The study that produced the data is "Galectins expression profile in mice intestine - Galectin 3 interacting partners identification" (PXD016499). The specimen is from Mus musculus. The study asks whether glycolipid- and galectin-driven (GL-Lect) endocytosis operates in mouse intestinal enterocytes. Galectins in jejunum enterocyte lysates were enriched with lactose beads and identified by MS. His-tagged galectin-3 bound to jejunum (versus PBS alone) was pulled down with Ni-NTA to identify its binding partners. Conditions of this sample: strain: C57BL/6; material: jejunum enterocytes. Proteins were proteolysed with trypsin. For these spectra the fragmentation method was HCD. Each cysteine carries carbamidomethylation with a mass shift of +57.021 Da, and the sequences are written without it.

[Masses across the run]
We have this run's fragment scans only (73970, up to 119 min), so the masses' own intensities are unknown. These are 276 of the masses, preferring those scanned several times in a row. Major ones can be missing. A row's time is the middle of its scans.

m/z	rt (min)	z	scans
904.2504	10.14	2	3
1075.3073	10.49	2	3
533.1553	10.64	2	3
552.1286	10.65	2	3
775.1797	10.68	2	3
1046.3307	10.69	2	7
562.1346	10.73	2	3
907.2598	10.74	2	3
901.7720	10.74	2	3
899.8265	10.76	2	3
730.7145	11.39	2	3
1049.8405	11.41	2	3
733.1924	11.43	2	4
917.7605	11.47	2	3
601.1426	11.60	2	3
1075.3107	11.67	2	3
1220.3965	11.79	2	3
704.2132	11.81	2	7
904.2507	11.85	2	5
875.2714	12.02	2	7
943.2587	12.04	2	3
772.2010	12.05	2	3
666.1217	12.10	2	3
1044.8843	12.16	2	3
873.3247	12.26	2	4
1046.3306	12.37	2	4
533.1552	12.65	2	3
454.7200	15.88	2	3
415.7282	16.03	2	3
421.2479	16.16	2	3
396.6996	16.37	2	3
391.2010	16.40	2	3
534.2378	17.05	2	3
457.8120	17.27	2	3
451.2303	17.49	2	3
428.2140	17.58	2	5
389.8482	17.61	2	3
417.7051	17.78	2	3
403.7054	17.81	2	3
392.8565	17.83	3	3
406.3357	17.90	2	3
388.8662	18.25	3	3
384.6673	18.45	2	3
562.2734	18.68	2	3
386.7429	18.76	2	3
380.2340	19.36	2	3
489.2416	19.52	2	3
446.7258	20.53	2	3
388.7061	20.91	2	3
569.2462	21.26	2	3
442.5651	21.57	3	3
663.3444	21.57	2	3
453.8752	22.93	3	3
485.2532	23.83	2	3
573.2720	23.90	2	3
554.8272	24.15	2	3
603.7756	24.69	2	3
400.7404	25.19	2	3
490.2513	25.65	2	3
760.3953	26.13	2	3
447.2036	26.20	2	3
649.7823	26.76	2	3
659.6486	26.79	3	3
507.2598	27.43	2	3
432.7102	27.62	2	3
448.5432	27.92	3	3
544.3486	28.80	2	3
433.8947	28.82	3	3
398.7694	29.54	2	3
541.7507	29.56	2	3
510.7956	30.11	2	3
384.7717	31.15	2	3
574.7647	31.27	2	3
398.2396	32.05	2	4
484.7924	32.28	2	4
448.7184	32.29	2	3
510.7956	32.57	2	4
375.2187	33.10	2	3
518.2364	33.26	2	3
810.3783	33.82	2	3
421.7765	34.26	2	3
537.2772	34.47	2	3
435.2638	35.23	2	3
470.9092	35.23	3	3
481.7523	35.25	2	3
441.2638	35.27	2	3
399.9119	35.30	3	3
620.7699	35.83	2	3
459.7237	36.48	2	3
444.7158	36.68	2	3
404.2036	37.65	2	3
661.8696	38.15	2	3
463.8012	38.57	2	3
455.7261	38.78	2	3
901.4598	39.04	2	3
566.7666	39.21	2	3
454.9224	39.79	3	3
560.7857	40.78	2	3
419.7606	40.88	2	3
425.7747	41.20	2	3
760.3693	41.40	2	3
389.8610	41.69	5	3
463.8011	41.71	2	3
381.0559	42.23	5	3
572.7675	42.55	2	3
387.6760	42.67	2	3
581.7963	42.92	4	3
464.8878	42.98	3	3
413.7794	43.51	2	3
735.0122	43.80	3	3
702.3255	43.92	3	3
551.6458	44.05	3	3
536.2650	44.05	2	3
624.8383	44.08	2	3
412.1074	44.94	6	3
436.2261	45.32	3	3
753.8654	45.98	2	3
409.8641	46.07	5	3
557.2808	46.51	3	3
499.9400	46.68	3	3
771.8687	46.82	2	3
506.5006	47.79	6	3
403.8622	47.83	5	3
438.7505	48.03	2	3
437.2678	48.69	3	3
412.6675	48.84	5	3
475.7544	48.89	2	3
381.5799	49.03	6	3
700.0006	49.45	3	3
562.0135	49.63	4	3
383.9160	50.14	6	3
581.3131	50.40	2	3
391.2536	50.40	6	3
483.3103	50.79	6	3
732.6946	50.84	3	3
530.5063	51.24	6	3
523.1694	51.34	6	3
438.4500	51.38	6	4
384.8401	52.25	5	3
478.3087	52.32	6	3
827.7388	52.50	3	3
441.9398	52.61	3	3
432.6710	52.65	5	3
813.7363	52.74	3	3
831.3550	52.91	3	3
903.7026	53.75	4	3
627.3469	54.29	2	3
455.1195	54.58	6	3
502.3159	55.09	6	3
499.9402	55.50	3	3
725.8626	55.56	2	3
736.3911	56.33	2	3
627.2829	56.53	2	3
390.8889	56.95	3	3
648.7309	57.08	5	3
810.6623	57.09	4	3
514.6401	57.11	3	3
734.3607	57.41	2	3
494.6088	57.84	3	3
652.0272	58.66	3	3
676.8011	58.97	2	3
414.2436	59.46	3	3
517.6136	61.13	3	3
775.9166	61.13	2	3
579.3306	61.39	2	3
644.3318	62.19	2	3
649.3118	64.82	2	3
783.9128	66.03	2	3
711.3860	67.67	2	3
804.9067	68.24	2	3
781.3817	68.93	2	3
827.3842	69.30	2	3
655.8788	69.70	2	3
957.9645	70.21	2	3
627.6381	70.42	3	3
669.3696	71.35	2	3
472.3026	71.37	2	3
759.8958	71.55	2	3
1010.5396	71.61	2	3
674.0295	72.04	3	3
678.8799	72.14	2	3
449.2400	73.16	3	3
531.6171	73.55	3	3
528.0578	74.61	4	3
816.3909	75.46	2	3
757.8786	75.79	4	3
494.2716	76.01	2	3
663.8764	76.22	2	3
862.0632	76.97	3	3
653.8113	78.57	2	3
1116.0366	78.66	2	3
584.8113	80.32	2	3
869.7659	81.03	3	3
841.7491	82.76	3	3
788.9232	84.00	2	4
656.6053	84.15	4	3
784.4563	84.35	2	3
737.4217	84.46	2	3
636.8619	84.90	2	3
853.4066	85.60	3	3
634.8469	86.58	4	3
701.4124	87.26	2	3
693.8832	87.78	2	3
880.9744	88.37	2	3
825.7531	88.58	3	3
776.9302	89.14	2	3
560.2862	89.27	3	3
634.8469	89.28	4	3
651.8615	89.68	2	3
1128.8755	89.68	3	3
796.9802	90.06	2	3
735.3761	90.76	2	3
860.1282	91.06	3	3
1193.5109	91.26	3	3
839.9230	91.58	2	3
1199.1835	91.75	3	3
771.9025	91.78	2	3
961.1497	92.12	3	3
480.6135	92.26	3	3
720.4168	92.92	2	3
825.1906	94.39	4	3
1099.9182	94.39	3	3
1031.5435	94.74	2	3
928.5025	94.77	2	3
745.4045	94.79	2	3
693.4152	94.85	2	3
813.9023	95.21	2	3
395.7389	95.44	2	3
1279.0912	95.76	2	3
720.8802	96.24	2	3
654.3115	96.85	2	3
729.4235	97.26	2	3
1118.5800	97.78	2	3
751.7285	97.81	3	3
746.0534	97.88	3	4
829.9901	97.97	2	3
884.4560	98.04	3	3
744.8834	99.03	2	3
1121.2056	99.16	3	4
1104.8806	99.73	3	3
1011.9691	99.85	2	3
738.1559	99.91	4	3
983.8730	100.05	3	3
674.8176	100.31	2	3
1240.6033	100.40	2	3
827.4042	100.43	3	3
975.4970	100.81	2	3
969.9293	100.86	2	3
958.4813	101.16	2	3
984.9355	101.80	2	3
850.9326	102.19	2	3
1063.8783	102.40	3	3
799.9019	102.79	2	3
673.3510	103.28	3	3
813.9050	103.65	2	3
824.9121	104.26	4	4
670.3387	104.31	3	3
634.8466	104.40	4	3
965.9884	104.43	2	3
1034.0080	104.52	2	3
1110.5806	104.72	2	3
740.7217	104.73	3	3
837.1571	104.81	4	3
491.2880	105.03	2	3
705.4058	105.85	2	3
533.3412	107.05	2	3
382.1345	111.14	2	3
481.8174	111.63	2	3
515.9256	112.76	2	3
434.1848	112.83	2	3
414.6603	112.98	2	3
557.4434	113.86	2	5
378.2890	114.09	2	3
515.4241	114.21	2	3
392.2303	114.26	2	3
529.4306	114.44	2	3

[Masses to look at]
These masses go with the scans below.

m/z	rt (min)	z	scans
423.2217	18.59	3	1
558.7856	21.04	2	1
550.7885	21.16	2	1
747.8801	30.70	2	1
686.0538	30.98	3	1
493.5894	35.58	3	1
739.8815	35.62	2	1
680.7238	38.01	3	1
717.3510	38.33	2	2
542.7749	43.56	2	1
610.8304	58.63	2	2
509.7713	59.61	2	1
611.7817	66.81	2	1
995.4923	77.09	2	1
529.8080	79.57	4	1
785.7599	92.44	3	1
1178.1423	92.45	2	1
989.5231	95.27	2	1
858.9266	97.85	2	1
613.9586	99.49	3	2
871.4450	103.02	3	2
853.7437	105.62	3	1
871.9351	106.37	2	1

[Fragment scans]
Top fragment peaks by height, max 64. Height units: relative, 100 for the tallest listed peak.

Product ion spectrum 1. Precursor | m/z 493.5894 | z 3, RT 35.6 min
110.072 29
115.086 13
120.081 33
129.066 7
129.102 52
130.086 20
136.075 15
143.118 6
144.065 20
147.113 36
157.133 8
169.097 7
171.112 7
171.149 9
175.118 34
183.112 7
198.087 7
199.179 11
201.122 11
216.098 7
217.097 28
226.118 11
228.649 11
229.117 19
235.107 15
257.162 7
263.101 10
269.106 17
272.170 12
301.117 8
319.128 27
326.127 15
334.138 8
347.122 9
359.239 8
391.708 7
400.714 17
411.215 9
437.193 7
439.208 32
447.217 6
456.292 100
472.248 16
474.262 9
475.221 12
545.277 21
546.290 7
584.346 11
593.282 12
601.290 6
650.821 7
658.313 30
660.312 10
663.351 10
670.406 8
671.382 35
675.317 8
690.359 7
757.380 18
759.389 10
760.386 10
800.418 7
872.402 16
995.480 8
Interpretation: MHGLPGSQSQPALR
P(correct): 0.99
Identified fragments:
175.118 y1
359.239 y3
456.292 y4
228.649 y4 2+
584.346 y5
671.382 y6
472.248 y9 2+
269.106 b2
326.127 b3
439.208 b4
593.282 b6
391.708 y7-NH3 2+
411.215 a4
110.072 imm(H)

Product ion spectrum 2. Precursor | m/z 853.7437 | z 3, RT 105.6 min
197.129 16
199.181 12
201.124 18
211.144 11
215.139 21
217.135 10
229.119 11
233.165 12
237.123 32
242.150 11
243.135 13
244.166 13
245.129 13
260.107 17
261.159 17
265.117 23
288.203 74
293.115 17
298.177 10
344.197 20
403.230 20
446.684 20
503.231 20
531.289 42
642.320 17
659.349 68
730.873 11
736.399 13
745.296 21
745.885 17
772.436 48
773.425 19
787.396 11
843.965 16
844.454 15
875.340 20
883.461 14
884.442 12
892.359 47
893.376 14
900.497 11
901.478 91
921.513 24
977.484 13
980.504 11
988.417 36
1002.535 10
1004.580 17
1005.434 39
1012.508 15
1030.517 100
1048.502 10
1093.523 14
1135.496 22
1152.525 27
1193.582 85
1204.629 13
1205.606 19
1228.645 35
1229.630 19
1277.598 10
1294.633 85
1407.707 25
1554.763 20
Interpretation: MQNQENFLFITYEELQQDLR
P(correct): 0.99
Identified fragments:
288.203 y2
403.230 y3
531.289 y4
659.349 y5
772.436 y6
901.478 y7
1030.517 y8
1193.582 y9
1294.633 y10
1407.707 y11
1554.763 y12
1093.523 y17 2+
260.107 b2
745.296 b6
892.359 b7
1005.434 b8
1152.525 b9
642.320 y5-NH3
883.461 y7-H2O
884.442 y7-NH3
1012.508 y8-H2O
1277.598 y10-NH3
1205.606 y19-H2O 2+
875.340 b7-NH3
988.417 b8-NH3
1135.496 b9-NH3
197.129 internal IT-H2O
201.124 internal DL-CO
215.139 internal IT
229.119 internal DL
233.165 internal FL-CO
237.123 internal TY-CO
242.150 internal LQ
243.135 internal EL
261.159 internal FL
265.117 internal TY
293.115 internal YE

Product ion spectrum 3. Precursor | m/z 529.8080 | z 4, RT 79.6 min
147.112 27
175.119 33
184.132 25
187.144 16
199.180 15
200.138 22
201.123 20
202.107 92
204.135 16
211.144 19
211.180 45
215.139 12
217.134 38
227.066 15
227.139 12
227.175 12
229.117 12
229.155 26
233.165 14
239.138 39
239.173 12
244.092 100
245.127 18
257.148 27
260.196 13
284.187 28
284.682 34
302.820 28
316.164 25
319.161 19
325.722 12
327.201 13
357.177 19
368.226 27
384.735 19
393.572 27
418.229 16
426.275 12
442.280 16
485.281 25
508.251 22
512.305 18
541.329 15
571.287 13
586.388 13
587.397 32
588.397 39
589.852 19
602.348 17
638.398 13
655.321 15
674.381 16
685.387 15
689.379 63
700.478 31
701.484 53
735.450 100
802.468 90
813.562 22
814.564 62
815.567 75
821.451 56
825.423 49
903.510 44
Interpretation: [Acetyl]-AGVHTFLGIPFAKPPVGPLR
P(correct): 0.30
Identified fragments:
175.119 y1
442.280 y4
638.398 y6
735.450 y7
368.226 y7 2+
541.329 y10 2+
589.852 y11 2+
393.572 y11 3+
508.251 b5
655.321 b6
825.423 b8
319.161 b6-H2O 2+

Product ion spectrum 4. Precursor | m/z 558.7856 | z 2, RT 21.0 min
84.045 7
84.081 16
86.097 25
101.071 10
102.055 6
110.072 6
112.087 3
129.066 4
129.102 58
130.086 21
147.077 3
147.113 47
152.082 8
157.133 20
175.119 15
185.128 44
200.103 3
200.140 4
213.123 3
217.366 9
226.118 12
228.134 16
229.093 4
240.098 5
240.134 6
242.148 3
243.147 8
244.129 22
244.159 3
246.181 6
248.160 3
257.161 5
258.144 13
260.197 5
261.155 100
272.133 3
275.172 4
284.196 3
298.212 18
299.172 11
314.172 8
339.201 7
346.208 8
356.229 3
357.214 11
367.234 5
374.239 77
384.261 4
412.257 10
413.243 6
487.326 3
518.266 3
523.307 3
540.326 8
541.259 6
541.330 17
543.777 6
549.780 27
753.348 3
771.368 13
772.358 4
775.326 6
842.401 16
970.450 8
Interpretation: [Acetyl]-SQDRLEAQK
P(correct): 0.40
Identified fragments:
147.113 y1
275.172 y2
346.208 y3
771.368 b6
842.401 b7
970.450 b8
129.102 y1-H2O
130.086 y1-NH3
257.161 y2-H2O
258.144 y2-NH3
240.098 b2-H2O
753.348 b6-H2O
102.055 a1
549.780 parent-H2O 2+
314.172 internal LEA
84.045 imm(E-H2O)
84.081 imm(K-NH3)
86.097 imm(L/I)
101.071 imm(Q)
112.087 imm(R-NH3)

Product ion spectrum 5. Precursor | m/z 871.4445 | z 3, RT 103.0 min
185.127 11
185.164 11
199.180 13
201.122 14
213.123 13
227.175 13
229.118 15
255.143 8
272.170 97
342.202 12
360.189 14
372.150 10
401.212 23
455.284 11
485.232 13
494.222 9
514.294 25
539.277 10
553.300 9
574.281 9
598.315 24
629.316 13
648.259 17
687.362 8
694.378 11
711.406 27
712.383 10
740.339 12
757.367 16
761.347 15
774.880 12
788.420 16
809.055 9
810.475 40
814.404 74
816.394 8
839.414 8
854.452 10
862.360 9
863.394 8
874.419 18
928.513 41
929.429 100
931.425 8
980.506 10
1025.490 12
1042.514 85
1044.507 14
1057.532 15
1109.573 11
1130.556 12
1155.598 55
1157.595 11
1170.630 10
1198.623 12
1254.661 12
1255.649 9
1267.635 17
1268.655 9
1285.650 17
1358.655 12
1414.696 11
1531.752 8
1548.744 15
Interpretation: AGQDLLLVTSEACVLLDGQDLEPR
P(correct): 0.99
Identified fragments:
272.170 y2
401.212 y3
514.294 y4
629.316 y5
814.404 y7
929.429 y8
1042.514 y9
1155.598 y10
1254.661 y11
1414.696 y12
372.150 b4
485.232 b5
598.315 b6
711.406 b7
810.475 b8
1198.623 b12
1358.655 b13
255.143 y2-NH3
1025.490 y9-NH3
694.378 b7-NH3
1109.573 b11-H2O
1170.630 a12
199.180 internal LL-CO
201.122 internal VT
227.175 internal LL
229.118 internal DL
342.202 internal DLL
455.284 internal DLLL

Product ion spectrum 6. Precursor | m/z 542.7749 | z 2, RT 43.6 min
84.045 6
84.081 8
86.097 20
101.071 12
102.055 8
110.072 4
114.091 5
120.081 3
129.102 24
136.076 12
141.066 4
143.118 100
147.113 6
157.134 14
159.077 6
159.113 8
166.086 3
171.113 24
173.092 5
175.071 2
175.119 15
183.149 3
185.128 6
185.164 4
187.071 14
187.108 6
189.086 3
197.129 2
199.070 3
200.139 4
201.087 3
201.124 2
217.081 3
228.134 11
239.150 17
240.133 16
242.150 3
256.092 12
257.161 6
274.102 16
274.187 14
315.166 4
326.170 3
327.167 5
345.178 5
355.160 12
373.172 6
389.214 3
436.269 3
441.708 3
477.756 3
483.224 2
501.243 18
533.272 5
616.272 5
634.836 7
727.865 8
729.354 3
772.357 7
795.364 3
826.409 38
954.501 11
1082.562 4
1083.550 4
Interpretation: ALQGYYDVR
P(correct): 0.99
Identified fragments:
175.119 y1
274.187 y2
389.214 y3
772.357 y6
185.128 b2
533.272 b5
257.161 y2-NH3
441.708 y7-H2O 2+
157.134 a2
84.045 imm(Q-NH3)
86.097 imm(L/I)
101.071 imm(Q)
136.076 imm(Y)
Further peaks fit a co-eluting peptide: AVGESVQKPLDYYR [z=3] - b2 171.113, b3 228.134, y3 501.243, y4 616.272, y5 729.354, y6 826.409, y7 954.501, y8 1082.562

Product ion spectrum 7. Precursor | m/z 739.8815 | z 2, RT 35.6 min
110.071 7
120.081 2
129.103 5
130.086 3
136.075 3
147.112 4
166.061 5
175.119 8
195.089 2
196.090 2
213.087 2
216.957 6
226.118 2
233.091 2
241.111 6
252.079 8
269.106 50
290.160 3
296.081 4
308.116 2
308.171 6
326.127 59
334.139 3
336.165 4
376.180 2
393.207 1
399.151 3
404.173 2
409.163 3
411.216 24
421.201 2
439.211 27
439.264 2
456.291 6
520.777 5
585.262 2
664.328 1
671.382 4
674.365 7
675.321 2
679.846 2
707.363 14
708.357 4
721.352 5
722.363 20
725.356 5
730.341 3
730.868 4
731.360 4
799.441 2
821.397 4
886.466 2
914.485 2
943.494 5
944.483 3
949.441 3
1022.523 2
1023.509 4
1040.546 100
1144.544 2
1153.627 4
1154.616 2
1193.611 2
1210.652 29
Same neutral mass as scan 1, in a different charge state and at about the same time. Recurring here: scan 1's b2, b3, b4, y1, y4 and y6.
Interpretation: MHGLPGSQSQPALR
P(correct): 0.99
Identified fragments:
175.119 y1
456.291 y4
671.382 y6
799.441 y7
886.466 y8
943.494 y9
1040.546 y10
520.777 y10 2+
1153.627 y11
1210.652 y12
674.365 y13 2+
269.106 b2
326.127 b3
439.211 b4
439.264 y4-NH3
308.116 b3-H2O
421.201 b4-H2O
241.111 a2
411.216 a4
730.868 parent-H2O 2+
731.360 parent-NH3 2+
195.089 internal HG
226.118 internal QP
308.171 internal HGL
585.262 internal PGSQSQ
110.071 imm(H)

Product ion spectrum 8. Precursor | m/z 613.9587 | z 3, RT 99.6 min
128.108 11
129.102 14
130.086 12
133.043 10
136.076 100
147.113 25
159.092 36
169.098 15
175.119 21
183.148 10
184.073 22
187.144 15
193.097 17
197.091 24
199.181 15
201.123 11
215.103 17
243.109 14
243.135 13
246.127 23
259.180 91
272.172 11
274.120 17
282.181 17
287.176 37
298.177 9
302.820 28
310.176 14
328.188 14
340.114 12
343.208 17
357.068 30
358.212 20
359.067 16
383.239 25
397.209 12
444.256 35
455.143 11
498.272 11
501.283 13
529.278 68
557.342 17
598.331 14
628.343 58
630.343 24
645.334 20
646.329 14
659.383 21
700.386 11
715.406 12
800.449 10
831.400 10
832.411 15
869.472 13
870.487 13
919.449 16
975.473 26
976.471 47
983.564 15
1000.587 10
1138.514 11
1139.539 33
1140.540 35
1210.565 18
Interpretation: [Acetyl]-ATLCLFDM[Oxidation]DGTLTAPR
P(correct): 0.90
Identified fragments:
175.119 y1
272.172 y2
343.208 y3
444.256 y4
557.342 y5
715.406 y7
358.212 y7 2+
215.103 b2
328.188 b3
197.091 b2-H2O
310.176 b3-H2O
133.043 imm(C(cam))

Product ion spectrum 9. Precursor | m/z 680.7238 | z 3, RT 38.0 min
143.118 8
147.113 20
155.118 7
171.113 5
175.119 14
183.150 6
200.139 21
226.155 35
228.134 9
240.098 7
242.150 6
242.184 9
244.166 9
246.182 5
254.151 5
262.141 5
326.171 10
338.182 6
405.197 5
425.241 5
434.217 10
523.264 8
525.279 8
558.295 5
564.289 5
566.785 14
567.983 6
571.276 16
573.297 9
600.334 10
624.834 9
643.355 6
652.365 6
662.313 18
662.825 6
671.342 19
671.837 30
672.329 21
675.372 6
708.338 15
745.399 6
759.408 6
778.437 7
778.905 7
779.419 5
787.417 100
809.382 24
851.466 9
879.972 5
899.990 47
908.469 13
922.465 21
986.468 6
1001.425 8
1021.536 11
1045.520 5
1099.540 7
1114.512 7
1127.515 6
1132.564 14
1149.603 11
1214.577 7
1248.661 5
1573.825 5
Interpretation: LKPKPIDVQVITHHMQR
P(correct): 0.99
Identified fragments:
175.119 y1
434.217 y3
571.276 y4
708.338 y5
809.382 y6
405.197 y6 2+
922.465 y7
1021.536 y8
1149.603 y9
1248.661 y10
624.834 y10 2+
1573.825 y13
787.417 y13 2+
851.466 y14 2+
899.990 y15 2+
242.184 b2
1132.564 y9-NH3
566.785 y9-NH3 2+
778.905 y13-NH3 2+
200.139 internal VQ-CO
226.155 internal KP
228.134 internal VQ
326.171 internal PID
425.241 internal PIDV
652.365 internal PIDVQV

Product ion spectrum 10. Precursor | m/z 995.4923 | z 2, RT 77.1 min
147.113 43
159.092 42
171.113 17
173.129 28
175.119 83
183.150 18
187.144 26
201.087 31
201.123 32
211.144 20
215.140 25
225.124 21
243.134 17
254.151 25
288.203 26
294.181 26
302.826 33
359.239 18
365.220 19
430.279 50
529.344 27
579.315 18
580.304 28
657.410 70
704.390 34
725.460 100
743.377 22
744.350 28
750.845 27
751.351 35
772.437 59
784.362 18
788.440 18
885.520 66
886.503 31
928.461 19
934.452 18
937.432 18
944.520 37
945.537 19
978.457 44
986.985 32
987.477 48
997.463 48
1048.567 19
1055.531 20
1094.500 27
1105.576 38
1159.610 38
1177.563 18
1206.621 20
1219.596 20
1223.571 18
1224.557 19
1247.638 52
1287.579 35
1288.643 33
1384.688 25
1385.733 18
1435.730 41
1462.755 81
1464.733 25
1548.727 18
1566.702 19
Interpretation: TVLEHYALEDDPLEAFK
P(correct): 0.99
Identified fragments:
147.113 y1
294.181 y2
365.220 y3
704.390 y6
934.452 y8
1247.638 y11
201.123 b2
580.304 b5
743.377 b6
173.129 a2
986.985 parent-NH3 2+

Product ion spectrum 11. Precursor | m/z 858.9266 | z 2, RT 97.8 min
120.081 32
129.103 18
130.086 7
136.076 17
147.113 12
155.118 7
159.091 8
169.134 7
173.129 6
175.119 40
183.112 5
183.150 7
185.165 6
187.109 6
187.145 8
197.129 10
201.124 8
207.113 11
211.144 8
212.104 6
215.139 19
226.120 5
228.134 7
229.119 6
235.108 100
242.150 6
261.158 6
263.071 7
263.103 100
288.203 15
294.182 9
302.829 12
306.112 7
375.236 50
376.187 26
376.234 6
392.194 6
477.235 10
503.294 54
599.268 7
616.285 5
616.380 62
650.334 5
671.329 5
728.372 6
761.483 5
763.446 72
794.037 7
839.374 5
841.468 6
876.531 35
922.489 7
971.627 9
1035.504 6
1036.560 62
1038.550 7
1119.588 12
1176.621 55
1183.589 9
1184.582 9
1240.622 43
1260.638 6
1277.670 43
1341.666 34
Interpretation: DFLTGM[Oxidation]CLFLQSLR
P(correct): 0.99
Identified fragments:
175.119 y1
288.203 y2
375.236 y3
503.294 y4
616.380 y5
763.446 y6
876.531 y7
1036.560 y8
1183.589 y9
1240.622 y10
1341.666 y11
263.103 b2
376.187 b3
477.235 b4
1176.621 y10-CH4SO
1277.670 y11-CH4SO
235.108 a2
173.129 internal SL-CO
183.112 internal SL-H2O
187.145 internal LT-CO
197.129 internal LT-H2O
201.124 internal SL
215.139 internal LT
242.150 internal LQ
261.158 internal FL
306.112 internal TGM[Oxidation]
120.081 imm(F)
1184.582 y9 iso1

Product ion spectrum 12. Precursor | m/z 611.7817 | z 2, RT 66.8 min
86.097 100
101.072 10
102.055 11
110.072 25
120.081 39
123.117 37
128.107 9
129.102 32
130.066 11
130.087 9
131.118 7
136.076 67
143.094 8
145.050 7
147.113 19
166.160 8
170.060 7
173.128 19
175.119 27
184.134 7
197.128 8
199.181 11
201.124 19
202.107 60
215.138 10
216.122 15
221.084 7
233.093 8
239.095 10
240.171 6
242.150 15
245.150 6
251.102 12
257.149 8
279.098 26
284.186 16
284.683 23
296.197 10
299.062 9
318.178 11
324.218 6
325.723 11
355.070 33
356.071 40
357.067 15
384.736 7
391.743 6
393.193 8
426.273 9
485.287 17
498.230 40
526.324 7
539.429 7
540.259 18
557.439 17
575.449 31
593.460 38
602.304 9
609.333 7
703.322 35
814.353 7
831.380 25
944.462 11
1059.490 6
Interpretation: YDIQYFSMR
P(correct): 0.99
Identified fragments:
175.119 y1
393.193 y3
540.259 y4
703.322 y5
831.380 y6
944.462 y7
1059.490 y8
279.098 b2
814.353 y6-NH3
251.102 a2
86.097 imm(L/I)
101.072 imm(Q)
120.081 imm(F)
136.076 imm(Y)

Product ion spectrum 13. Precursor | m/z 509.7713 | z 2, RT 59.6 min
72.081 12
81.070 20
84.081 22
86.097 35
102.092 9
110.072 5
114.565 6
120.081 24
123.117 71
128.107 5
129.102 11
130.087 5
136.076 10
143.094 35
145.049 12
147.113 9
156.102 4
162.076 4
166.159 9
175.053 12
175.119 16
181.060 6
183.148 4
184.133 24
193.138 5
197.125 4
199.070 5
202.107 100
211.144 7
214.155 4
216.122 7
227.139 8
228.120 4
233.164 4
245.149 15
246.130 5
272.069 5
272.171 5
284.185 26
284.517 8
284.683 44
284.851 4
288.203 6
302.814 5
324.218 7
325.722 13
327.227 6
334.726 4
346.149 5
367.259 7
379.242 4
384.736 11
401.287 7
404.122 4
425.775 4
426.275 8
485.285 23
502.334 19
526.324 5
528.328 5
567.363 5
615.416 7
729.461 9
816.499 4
Interpretation: CDQLIKNK
P(correct): 0.55
Identified fragments:
147.113 y1
502.334 y4
615.416 y5
404.122 b3
129.102 y1-H2O
130.087 y1-NH3
84.081 imm(K-NH3)
86.097 imm(L/I)

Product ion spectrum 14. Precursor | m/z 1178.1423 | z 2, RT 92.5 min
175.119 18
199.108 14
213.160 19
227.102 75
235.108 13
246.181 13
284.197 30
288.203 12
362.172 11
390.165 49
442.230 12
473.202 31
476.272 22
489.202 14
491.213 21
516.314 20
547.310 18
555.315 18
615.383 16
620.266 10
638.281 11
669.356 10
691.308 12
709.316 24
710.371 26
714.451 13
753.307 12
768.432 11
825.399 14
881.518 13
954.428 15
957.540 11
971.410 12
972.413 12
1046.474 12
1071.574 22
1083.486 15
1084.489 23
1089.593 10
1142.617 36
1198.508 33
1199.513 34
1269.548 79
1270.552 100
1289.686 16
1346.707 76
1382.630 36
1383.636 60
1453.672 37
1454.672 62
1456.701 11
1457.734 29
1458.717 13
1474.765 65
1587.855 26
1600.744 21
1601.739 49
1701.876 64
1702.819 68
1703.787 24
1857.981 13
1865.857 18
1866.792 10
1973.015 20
Interpretation: IVAVDGVNIQGFANQDVVEVLR
P(correct): 0.99
Identified fragments:
175.119 y1
288.203 y2
516.314 y4
615.383 y5
714.451 y6
957.540 y8
1071.574 y9
1142.617 y10
1289.686 y11
1346.707 y12
1474.765 y13
1587.855 y14
1857.981 y17
1973.015 y18
213.160 b2
284.197 b3
555.315 b6
768.432 b8
1457.734 y13-NH3
442.230 internal QDVV
Further peaks fit a co-eluting peptide: DFPEYTFAIADEEDYATEVK [z=2] - y2 246.181, y4 476.272, b4 489.202, y5 547.310, y6 710.371, b6 753.307, y7 825.399, b8 971.410, y9 1083.486, y10 1198.508, y11 1269.548, y12 1382.630, y13 1453.672, y14 1600.744

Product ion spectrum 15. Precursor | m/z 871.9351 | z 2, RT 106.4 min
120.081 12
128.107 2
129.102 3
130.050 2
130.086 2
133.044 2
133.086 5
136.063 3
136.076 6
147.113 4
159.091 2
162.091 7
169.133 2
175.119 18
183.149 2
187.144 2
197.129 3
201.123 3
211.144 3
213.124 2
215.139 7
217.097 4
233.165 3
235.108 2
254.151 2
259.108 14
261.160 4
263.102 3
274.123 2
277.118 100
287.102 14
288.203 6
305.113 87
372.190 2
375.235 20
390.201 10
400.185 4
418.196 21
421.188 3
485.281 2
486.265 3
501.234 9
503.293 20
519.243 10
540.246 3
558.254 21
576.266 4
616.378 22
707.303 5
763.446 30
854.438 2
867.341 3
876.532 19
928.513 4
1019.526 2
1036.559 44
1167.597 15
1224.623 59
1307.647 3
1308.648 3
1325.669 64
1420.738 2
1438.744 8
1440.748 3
Compared with scan 11, the neutral mass is about 26.02 Da heavier. Recurring here: that scan's y1, y2, y3, y4, y5, y6, y7 and y8.
Interpretation: [Acetyl]-DFLTGMCLFLQSLR
P(correct): 0.75
Identified fragments:
175.119 y1
288.203 y2
375.235 y3
503.293 y4
616.378 y5
763.446 y6
876.532 y7
1036.559 y8
1167.597 y9
1224.623 y10
1325.669 y11
1438.744 y12
305.113 b2
418.196 b3
519.243 b4
576.266 b5
707.303 b6
867.341 b7
485.281 y4-H2O
486.265 y4-NH3
1019.526 y8-NH3
1307.647 y11-H2O
1308.648 y11-NH3
1420.738 y12-H2O
287.102 b2-H2O
400.185 b3-H2O
501.234 b4-H2O
558.254 b5-H2O
130.050 a1
277.118 a2
390.201 a3
187.144 internal LT-CO
197.129 internal LT-H2O
201.123 internal SL
215.139 internal LT
233.165 internal FL-CO
261.160 internal FL
274.123 internal CL
421.188 internal CLF
120.081 imm(F)
133.044 imm(C(cam))

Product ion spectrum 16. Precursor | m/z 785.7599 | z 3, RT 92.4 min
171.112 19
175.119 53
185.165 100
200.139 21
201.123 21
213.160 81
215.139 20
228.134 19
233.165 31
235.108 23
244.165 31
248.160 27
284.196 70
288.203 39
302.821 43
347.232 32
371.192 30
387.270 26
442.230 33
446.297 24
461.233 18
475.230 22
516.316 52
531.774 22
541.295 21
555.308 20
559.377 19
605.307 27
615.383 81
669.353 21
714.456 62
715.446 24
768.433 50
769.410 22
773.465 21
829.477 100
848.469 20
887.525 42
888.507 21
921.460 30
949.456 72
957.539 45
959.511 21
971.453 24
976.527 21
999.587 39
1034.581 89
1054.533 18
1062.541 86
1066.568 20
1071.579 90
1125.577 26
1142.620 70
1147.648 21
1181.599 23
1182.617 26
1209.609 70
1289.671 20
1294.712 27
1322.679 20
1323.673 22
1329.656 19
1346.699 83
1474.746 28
The same neutral mass as scan 14, in a different charge state and at about the same time. The peaks in common include that scan's y5, y6, y8, y9, y10, y11, y12 and y13.
Interpretation: IVAVDGVNIQGFANQDVVEVLR
P(correct): 0.99
Identified fragments:
175.119 y1
288.203 y2
387.270 y3
516.316 y4
615.383 y5
714.456 y6
829.477 y7
957.539 y8
1071.579 y9
1142.620 y10
1289.671 y11
1346.699 y12
1474.746 y13
213.160 b2
284.196 b3
555.308 b6
768.433 b8
1066.568 b11
1054.533 y9-NH3
1125.577 y10-NH3
1329.656 y12-NH3
185.165 a2
171.112 internal VA
200.139 internal NI-CO
228.134 internal NI
371.192 internal VDGV
442.230 internal QDVV

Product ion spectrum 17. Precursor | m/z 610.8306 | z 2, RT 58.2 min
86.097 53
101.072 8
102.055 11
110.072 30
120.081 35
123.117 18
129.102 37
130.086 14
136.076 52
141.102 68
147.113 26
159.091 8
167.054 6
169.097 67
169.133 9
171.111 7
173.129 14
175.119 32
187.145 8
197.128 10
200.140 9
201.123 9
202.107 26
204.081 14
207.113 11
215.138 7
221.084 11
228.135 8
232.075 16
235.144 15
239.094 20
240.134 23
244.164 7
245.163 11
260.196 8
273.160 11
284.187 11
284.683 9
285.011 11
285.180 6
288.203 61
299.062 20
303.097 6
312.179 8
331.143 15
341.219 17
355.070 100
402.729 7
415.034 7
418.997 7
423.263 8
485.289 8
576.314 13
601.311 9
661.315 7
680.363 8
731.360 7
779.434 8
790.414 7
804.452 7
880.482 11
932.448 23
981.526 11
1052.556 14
Interpretation: [Delta:H(2)C(2)]-AAATTVQEYLK
P(correct): 0.75
Identified fragments:
147.113 y1
260.196 y2
423.263 y3
680.363 y5
779.434 y6
880.482 y7
981.526 y8
1052.556 y9
169.097 b2
240.134 b3
129.102 y1-H2O
130.086 y1-NH3
141.102 a2
86.097 imm(L/I)
101.072 imm(Q)
102.055 imm(E)
136.076 imm(Y)

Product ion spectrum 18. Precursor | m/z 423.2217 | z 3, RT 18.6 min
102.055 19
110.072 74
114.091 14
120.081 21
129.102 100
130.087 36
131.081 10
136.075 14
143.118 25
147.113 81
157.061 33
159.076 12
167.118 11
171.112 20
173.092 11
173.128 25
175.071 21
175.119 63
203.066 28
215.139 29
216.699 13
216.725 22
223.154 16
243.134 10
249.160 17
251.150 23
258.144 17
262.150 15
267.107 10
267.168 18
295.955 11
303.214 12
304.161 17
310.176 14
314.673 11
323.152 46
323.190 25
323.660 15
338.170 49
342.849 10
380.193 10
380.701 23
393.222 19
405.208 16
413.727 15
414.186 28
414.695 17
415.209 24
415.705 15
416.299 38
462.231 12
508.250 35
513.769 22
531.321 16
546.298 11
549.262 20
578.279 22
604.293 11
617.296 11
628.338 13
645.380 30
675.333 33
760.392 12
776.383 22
Interpretation: HRGPLSASAESR
P(correct): 0.90
Identified fragments:
175.119 y1
262.150 y2
462.231 y4
549.262 y5
323.190 a3
102.055 imm(E)
110.072 imm(H)

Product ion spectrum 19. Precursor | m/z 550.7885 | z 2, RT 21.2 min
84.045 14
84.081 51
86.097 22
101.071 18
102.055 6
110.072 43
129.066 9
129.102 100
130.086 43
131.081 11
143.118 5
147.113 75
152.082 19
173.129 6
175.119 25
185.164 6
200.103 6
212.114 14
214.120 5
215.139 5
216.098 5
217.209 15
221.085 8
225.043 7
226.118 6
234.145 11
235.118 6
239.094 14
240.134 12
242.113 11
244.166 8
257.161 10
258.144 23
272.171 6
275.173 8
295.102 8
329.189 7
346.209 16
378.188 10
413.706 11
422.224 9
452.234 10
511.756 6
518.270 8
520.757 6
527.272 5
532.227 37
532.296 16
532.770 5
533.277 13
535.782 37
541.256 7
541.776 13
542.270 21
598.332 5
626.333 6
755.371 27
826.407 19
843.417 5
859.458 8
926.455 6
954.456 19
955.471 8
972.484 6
Interpretation: [Delta:H(2)C(2)]-SQDRLEAQK
P(correct): 0.80
Identified fragments:
147.113 y1
275.173 y2
346.209 y3
859.458 y7
242.113 b2
626.333 b5
755.371 b6
378.188 b6 2+
826.407 b7
413.706 b7 2+
954.456 b8
129.102 y1-H2O
130.086 y1-NH3
257.161 y2-H2O
258.144 y2-NH3
214.120 a2
598.332 a5
542.270 parent-NH3 2+
84.045 imm(E-H2O)
84.081 imm(K-NH3)
86.097 imm(L/I)
101.071 imm(Q)
102.055 imm(E)

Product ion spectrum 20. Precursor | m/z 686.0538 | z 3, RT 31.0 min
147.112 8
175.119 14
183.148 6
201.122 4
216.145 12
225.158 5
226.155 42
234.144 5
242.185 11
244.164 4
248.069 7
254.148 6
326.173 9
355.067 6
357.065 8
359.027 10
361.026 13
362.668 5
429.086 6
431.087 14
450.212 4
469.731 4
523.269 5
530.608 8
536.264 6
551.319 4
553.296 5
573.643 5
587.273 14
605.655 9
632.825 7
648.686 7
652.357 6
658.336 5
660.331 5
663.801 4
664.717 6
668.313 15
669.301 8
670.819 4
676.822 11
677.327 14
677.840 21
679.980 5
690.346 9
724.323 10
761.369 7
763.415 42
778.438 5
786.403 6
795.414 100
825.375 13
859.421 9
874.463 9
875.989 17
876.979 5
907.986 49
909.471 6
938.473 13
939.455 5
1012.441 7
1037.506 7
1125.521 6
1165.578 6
Relative to scan 9, the neutral mass is about 15.99 Da heavier. Recurring here: scan 9's b2 and y1. Moved by the same mass: that scan's y3 to 450.212, y4 to 587.273, y5 to 724.323, y6 to 825.375, y7 to 938.473.
Interpretation: LKPKPIDVQVITHHM[Oxidation]QR
P(correct): 0.99
Identified fragments:
175.119 y1
450.212 y3
587.273 y4
724.323 y5
362.668 y5 2+
825.375 y6
938.473 y7
469.731 y7 2+
1165.578 y9
632.825 y10 2+
690.346 y11 2+
795.414 y13 2+
907.986 y15 2+
242.185 b2
523.269 y4-CH4SO
660.331 y5-CH4SO
874.463 y7-CH4SO
763.415 y13-CH4SO 2+
786.403 y13-H2O 2+
875.989 y15-CH4SO 2+
225.158 b2-NH3
664.717 parent-CH4SO 3+
326.173 internal PID
551.319 internal PKPID
553.296 internal PIDVQ

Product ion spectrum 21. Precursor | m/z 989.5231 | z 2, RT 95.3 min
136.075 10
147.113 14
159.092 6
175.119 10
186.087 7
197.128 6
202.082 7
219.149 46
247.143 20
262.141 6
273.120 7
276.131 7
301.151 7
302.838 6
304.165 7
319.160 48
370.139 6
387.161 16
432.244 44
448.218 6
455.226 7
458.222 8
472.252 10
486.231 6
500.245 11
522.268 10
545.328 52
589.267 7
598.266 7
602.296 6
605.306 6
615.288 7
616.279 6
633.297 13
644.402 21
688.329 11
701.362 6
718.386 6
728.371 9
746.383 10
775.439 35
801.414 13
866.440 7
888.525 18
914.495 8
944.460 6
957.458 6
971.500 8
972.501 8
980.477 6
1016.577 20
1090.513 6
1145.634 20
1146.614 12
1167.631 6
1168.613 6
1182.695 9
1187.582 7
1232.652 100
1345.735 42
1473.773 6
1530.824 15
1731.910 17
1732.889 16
Interpretation: FVGGSGQISEQIMVLLGDK
P(correct): 0.99
Identified fragments:
147.113 y1
262.141 y2
319.160 y3
432.244 y4
545.328 y5
644.402 y6
775.439 y7
888.525 y8
1016.577 y9
1232.652 y11
1345.735 y12
1530.824 y14
866.440 y17 2+
247.143 b2
304.165 b3
448.218 b5
633.297 b7
746.383 b8
1090.513 b11
301.151 y3-H2O
615.288 b7-H2O
728.371 b8-H2O
219.149 a2
605.306 a7
718.386 a8
186.087 internal GQ
202.082 internal GGS
273.120 internal SGQ
458.222 internal QISE

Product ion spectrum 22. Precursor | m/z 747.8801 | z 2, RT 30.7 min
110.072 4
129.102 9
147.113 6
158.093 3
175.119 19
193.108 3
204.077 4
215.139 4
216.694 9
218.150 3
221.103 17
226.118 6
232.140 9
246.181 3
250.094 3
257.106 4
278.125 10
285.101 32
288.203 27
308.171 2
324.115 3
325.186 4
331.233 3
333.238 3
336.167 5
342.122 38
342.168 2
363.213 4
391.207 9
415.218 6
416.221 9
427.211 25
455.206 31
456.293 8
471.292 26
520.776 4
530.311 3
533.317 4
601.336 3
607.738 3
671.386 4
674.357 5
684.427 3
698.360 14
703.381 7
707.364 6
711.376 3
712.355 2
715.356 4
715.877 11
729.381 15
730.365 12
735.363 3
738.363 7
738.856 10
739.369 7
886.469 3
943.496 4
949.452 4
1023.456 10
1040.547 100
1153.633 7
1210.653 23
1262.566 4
Relative to scan 7, this peptide measures about 16.00 Da heavier. Shared peaks include that scan's y6, y8, y9, y10, y10 2+, y11, y12 and y13 2+. Moved by the same mass: scan 7's b2 to 285.101, b3 to 342.122, b4 to 455.206.
Interpretation: M[Oxidation]HGLPGSQSQPALR
P(correct): 0.99
Identified fragments:
175.119 y1
288.203 y2
456.293 y4
671.386 y6
886.469 y8
943.496 y9
1040.547 y10
520.776 y10 2+
1153.633 y11
1210.653 y12
674.357 y13 2+
285.101 b2
342.122 b3
455.206 b4
158.093 y1-NH3
221.103 b2-CH4SO
278.125 b3-CH4SO
324.115 b3-H2O
391.207 b4-CH4SO
257.106 a2
427.211 a4
715.877 parent-CH4SO 2+
739.369 parent-NH3 2+
226.118 internal QP
308.171 internal HGL
325.186 internal GLPG
110.072 imm(H)

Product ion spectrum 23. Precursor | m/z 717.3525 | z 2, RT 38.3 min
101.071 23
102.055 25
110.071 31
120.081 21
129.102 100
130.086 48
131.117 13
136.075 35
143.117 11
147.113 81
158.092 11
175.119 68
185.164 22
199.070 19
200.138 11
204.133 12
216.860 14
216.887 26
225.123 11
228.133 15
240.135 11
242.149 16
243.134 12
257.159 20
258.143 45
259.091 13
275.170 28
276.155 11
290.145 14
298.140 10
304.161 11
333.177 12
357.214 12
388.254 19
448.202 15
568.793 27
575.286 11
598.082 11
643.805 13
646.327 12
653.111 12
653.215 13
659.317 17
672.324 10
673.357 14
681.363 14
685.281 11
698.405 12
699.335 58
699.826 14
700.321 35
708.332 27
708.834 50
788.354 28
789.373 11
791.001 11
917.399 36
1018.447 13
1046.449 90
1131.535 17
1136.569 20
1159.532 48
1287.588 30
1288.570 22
Interpretation: RIEEMEEELQK
P(correct): 0.99
Identified fragments:
147.113 y1
275.170 y2
388.254 y3
659.317 b5
788.354 b6
917.399 b7
1046.449 b8
1159.532 b9
1287.588 b10
129.102 y1-H2O
130.086 y1-NH3
257.159 y2-H2O
258.143 y2-NH3
1018.447 y8-NH3
1131.535 a9
708.834 parent-NH3 2+
101.071 imm(Q)
102.055 imm(E)

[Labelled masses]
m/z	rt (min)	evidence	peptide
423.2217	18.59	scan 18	HRGPLSASAESR
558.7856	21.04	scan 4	[Acetyl]-SQDRLEAQK (only a guess)
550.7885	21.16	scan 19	[Delta:H(2)C(2)]-SQDRLEAQK (uncertain)
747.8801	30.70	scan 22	M[Oxidation]HGLPGSQSQPALR
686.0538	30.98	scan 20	LKPKPIDVQVITHHM[Oxidation]QR
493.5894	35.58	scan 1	MHGLPGSQSQPALR
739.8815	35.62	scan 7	MHGLPGSQSQPALR
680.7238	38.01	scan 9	LKPKPIDVQVITHHMQR
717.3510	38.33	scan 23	RIEEMEEELQK
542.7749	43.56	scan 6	ALQGYYDVR
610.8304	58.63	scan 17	[Delta:H(2)C(2)]-AAATTVQEYLK (uncertain)
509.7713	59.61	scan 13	CDQLIKNK (uncertain)
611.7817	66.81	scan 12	YDIQYFSMR
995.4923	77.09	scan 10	TVLEHYALEDDPLEAFK
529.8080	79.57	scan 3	[Acetyl]-AGVHTFLGIPFAKPPVGPLR (only a guess)
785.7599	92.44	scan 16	IVAVDGVNIQGFANQDVVEVLR
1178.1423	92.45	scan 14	IVAVDGVNIQGFANQDVVEVLR
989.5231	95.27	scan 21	FVGGSGQISEQIMVLLGDK
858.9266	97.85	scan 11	DFLTGM[Oxidation]CLFLQSLR
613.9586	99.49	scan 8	[Acetyl]-ATLCLFDM[Oxidation]DGTLTAPR
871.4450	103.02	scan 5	AGQDLLLVTSEACVLLDGQDLEPR
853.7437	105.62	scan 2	MQNQENFLFITYEELQQDLR
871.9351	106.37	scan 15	[Acetyl]-DFLTGMCLFLQSLR (uncertain)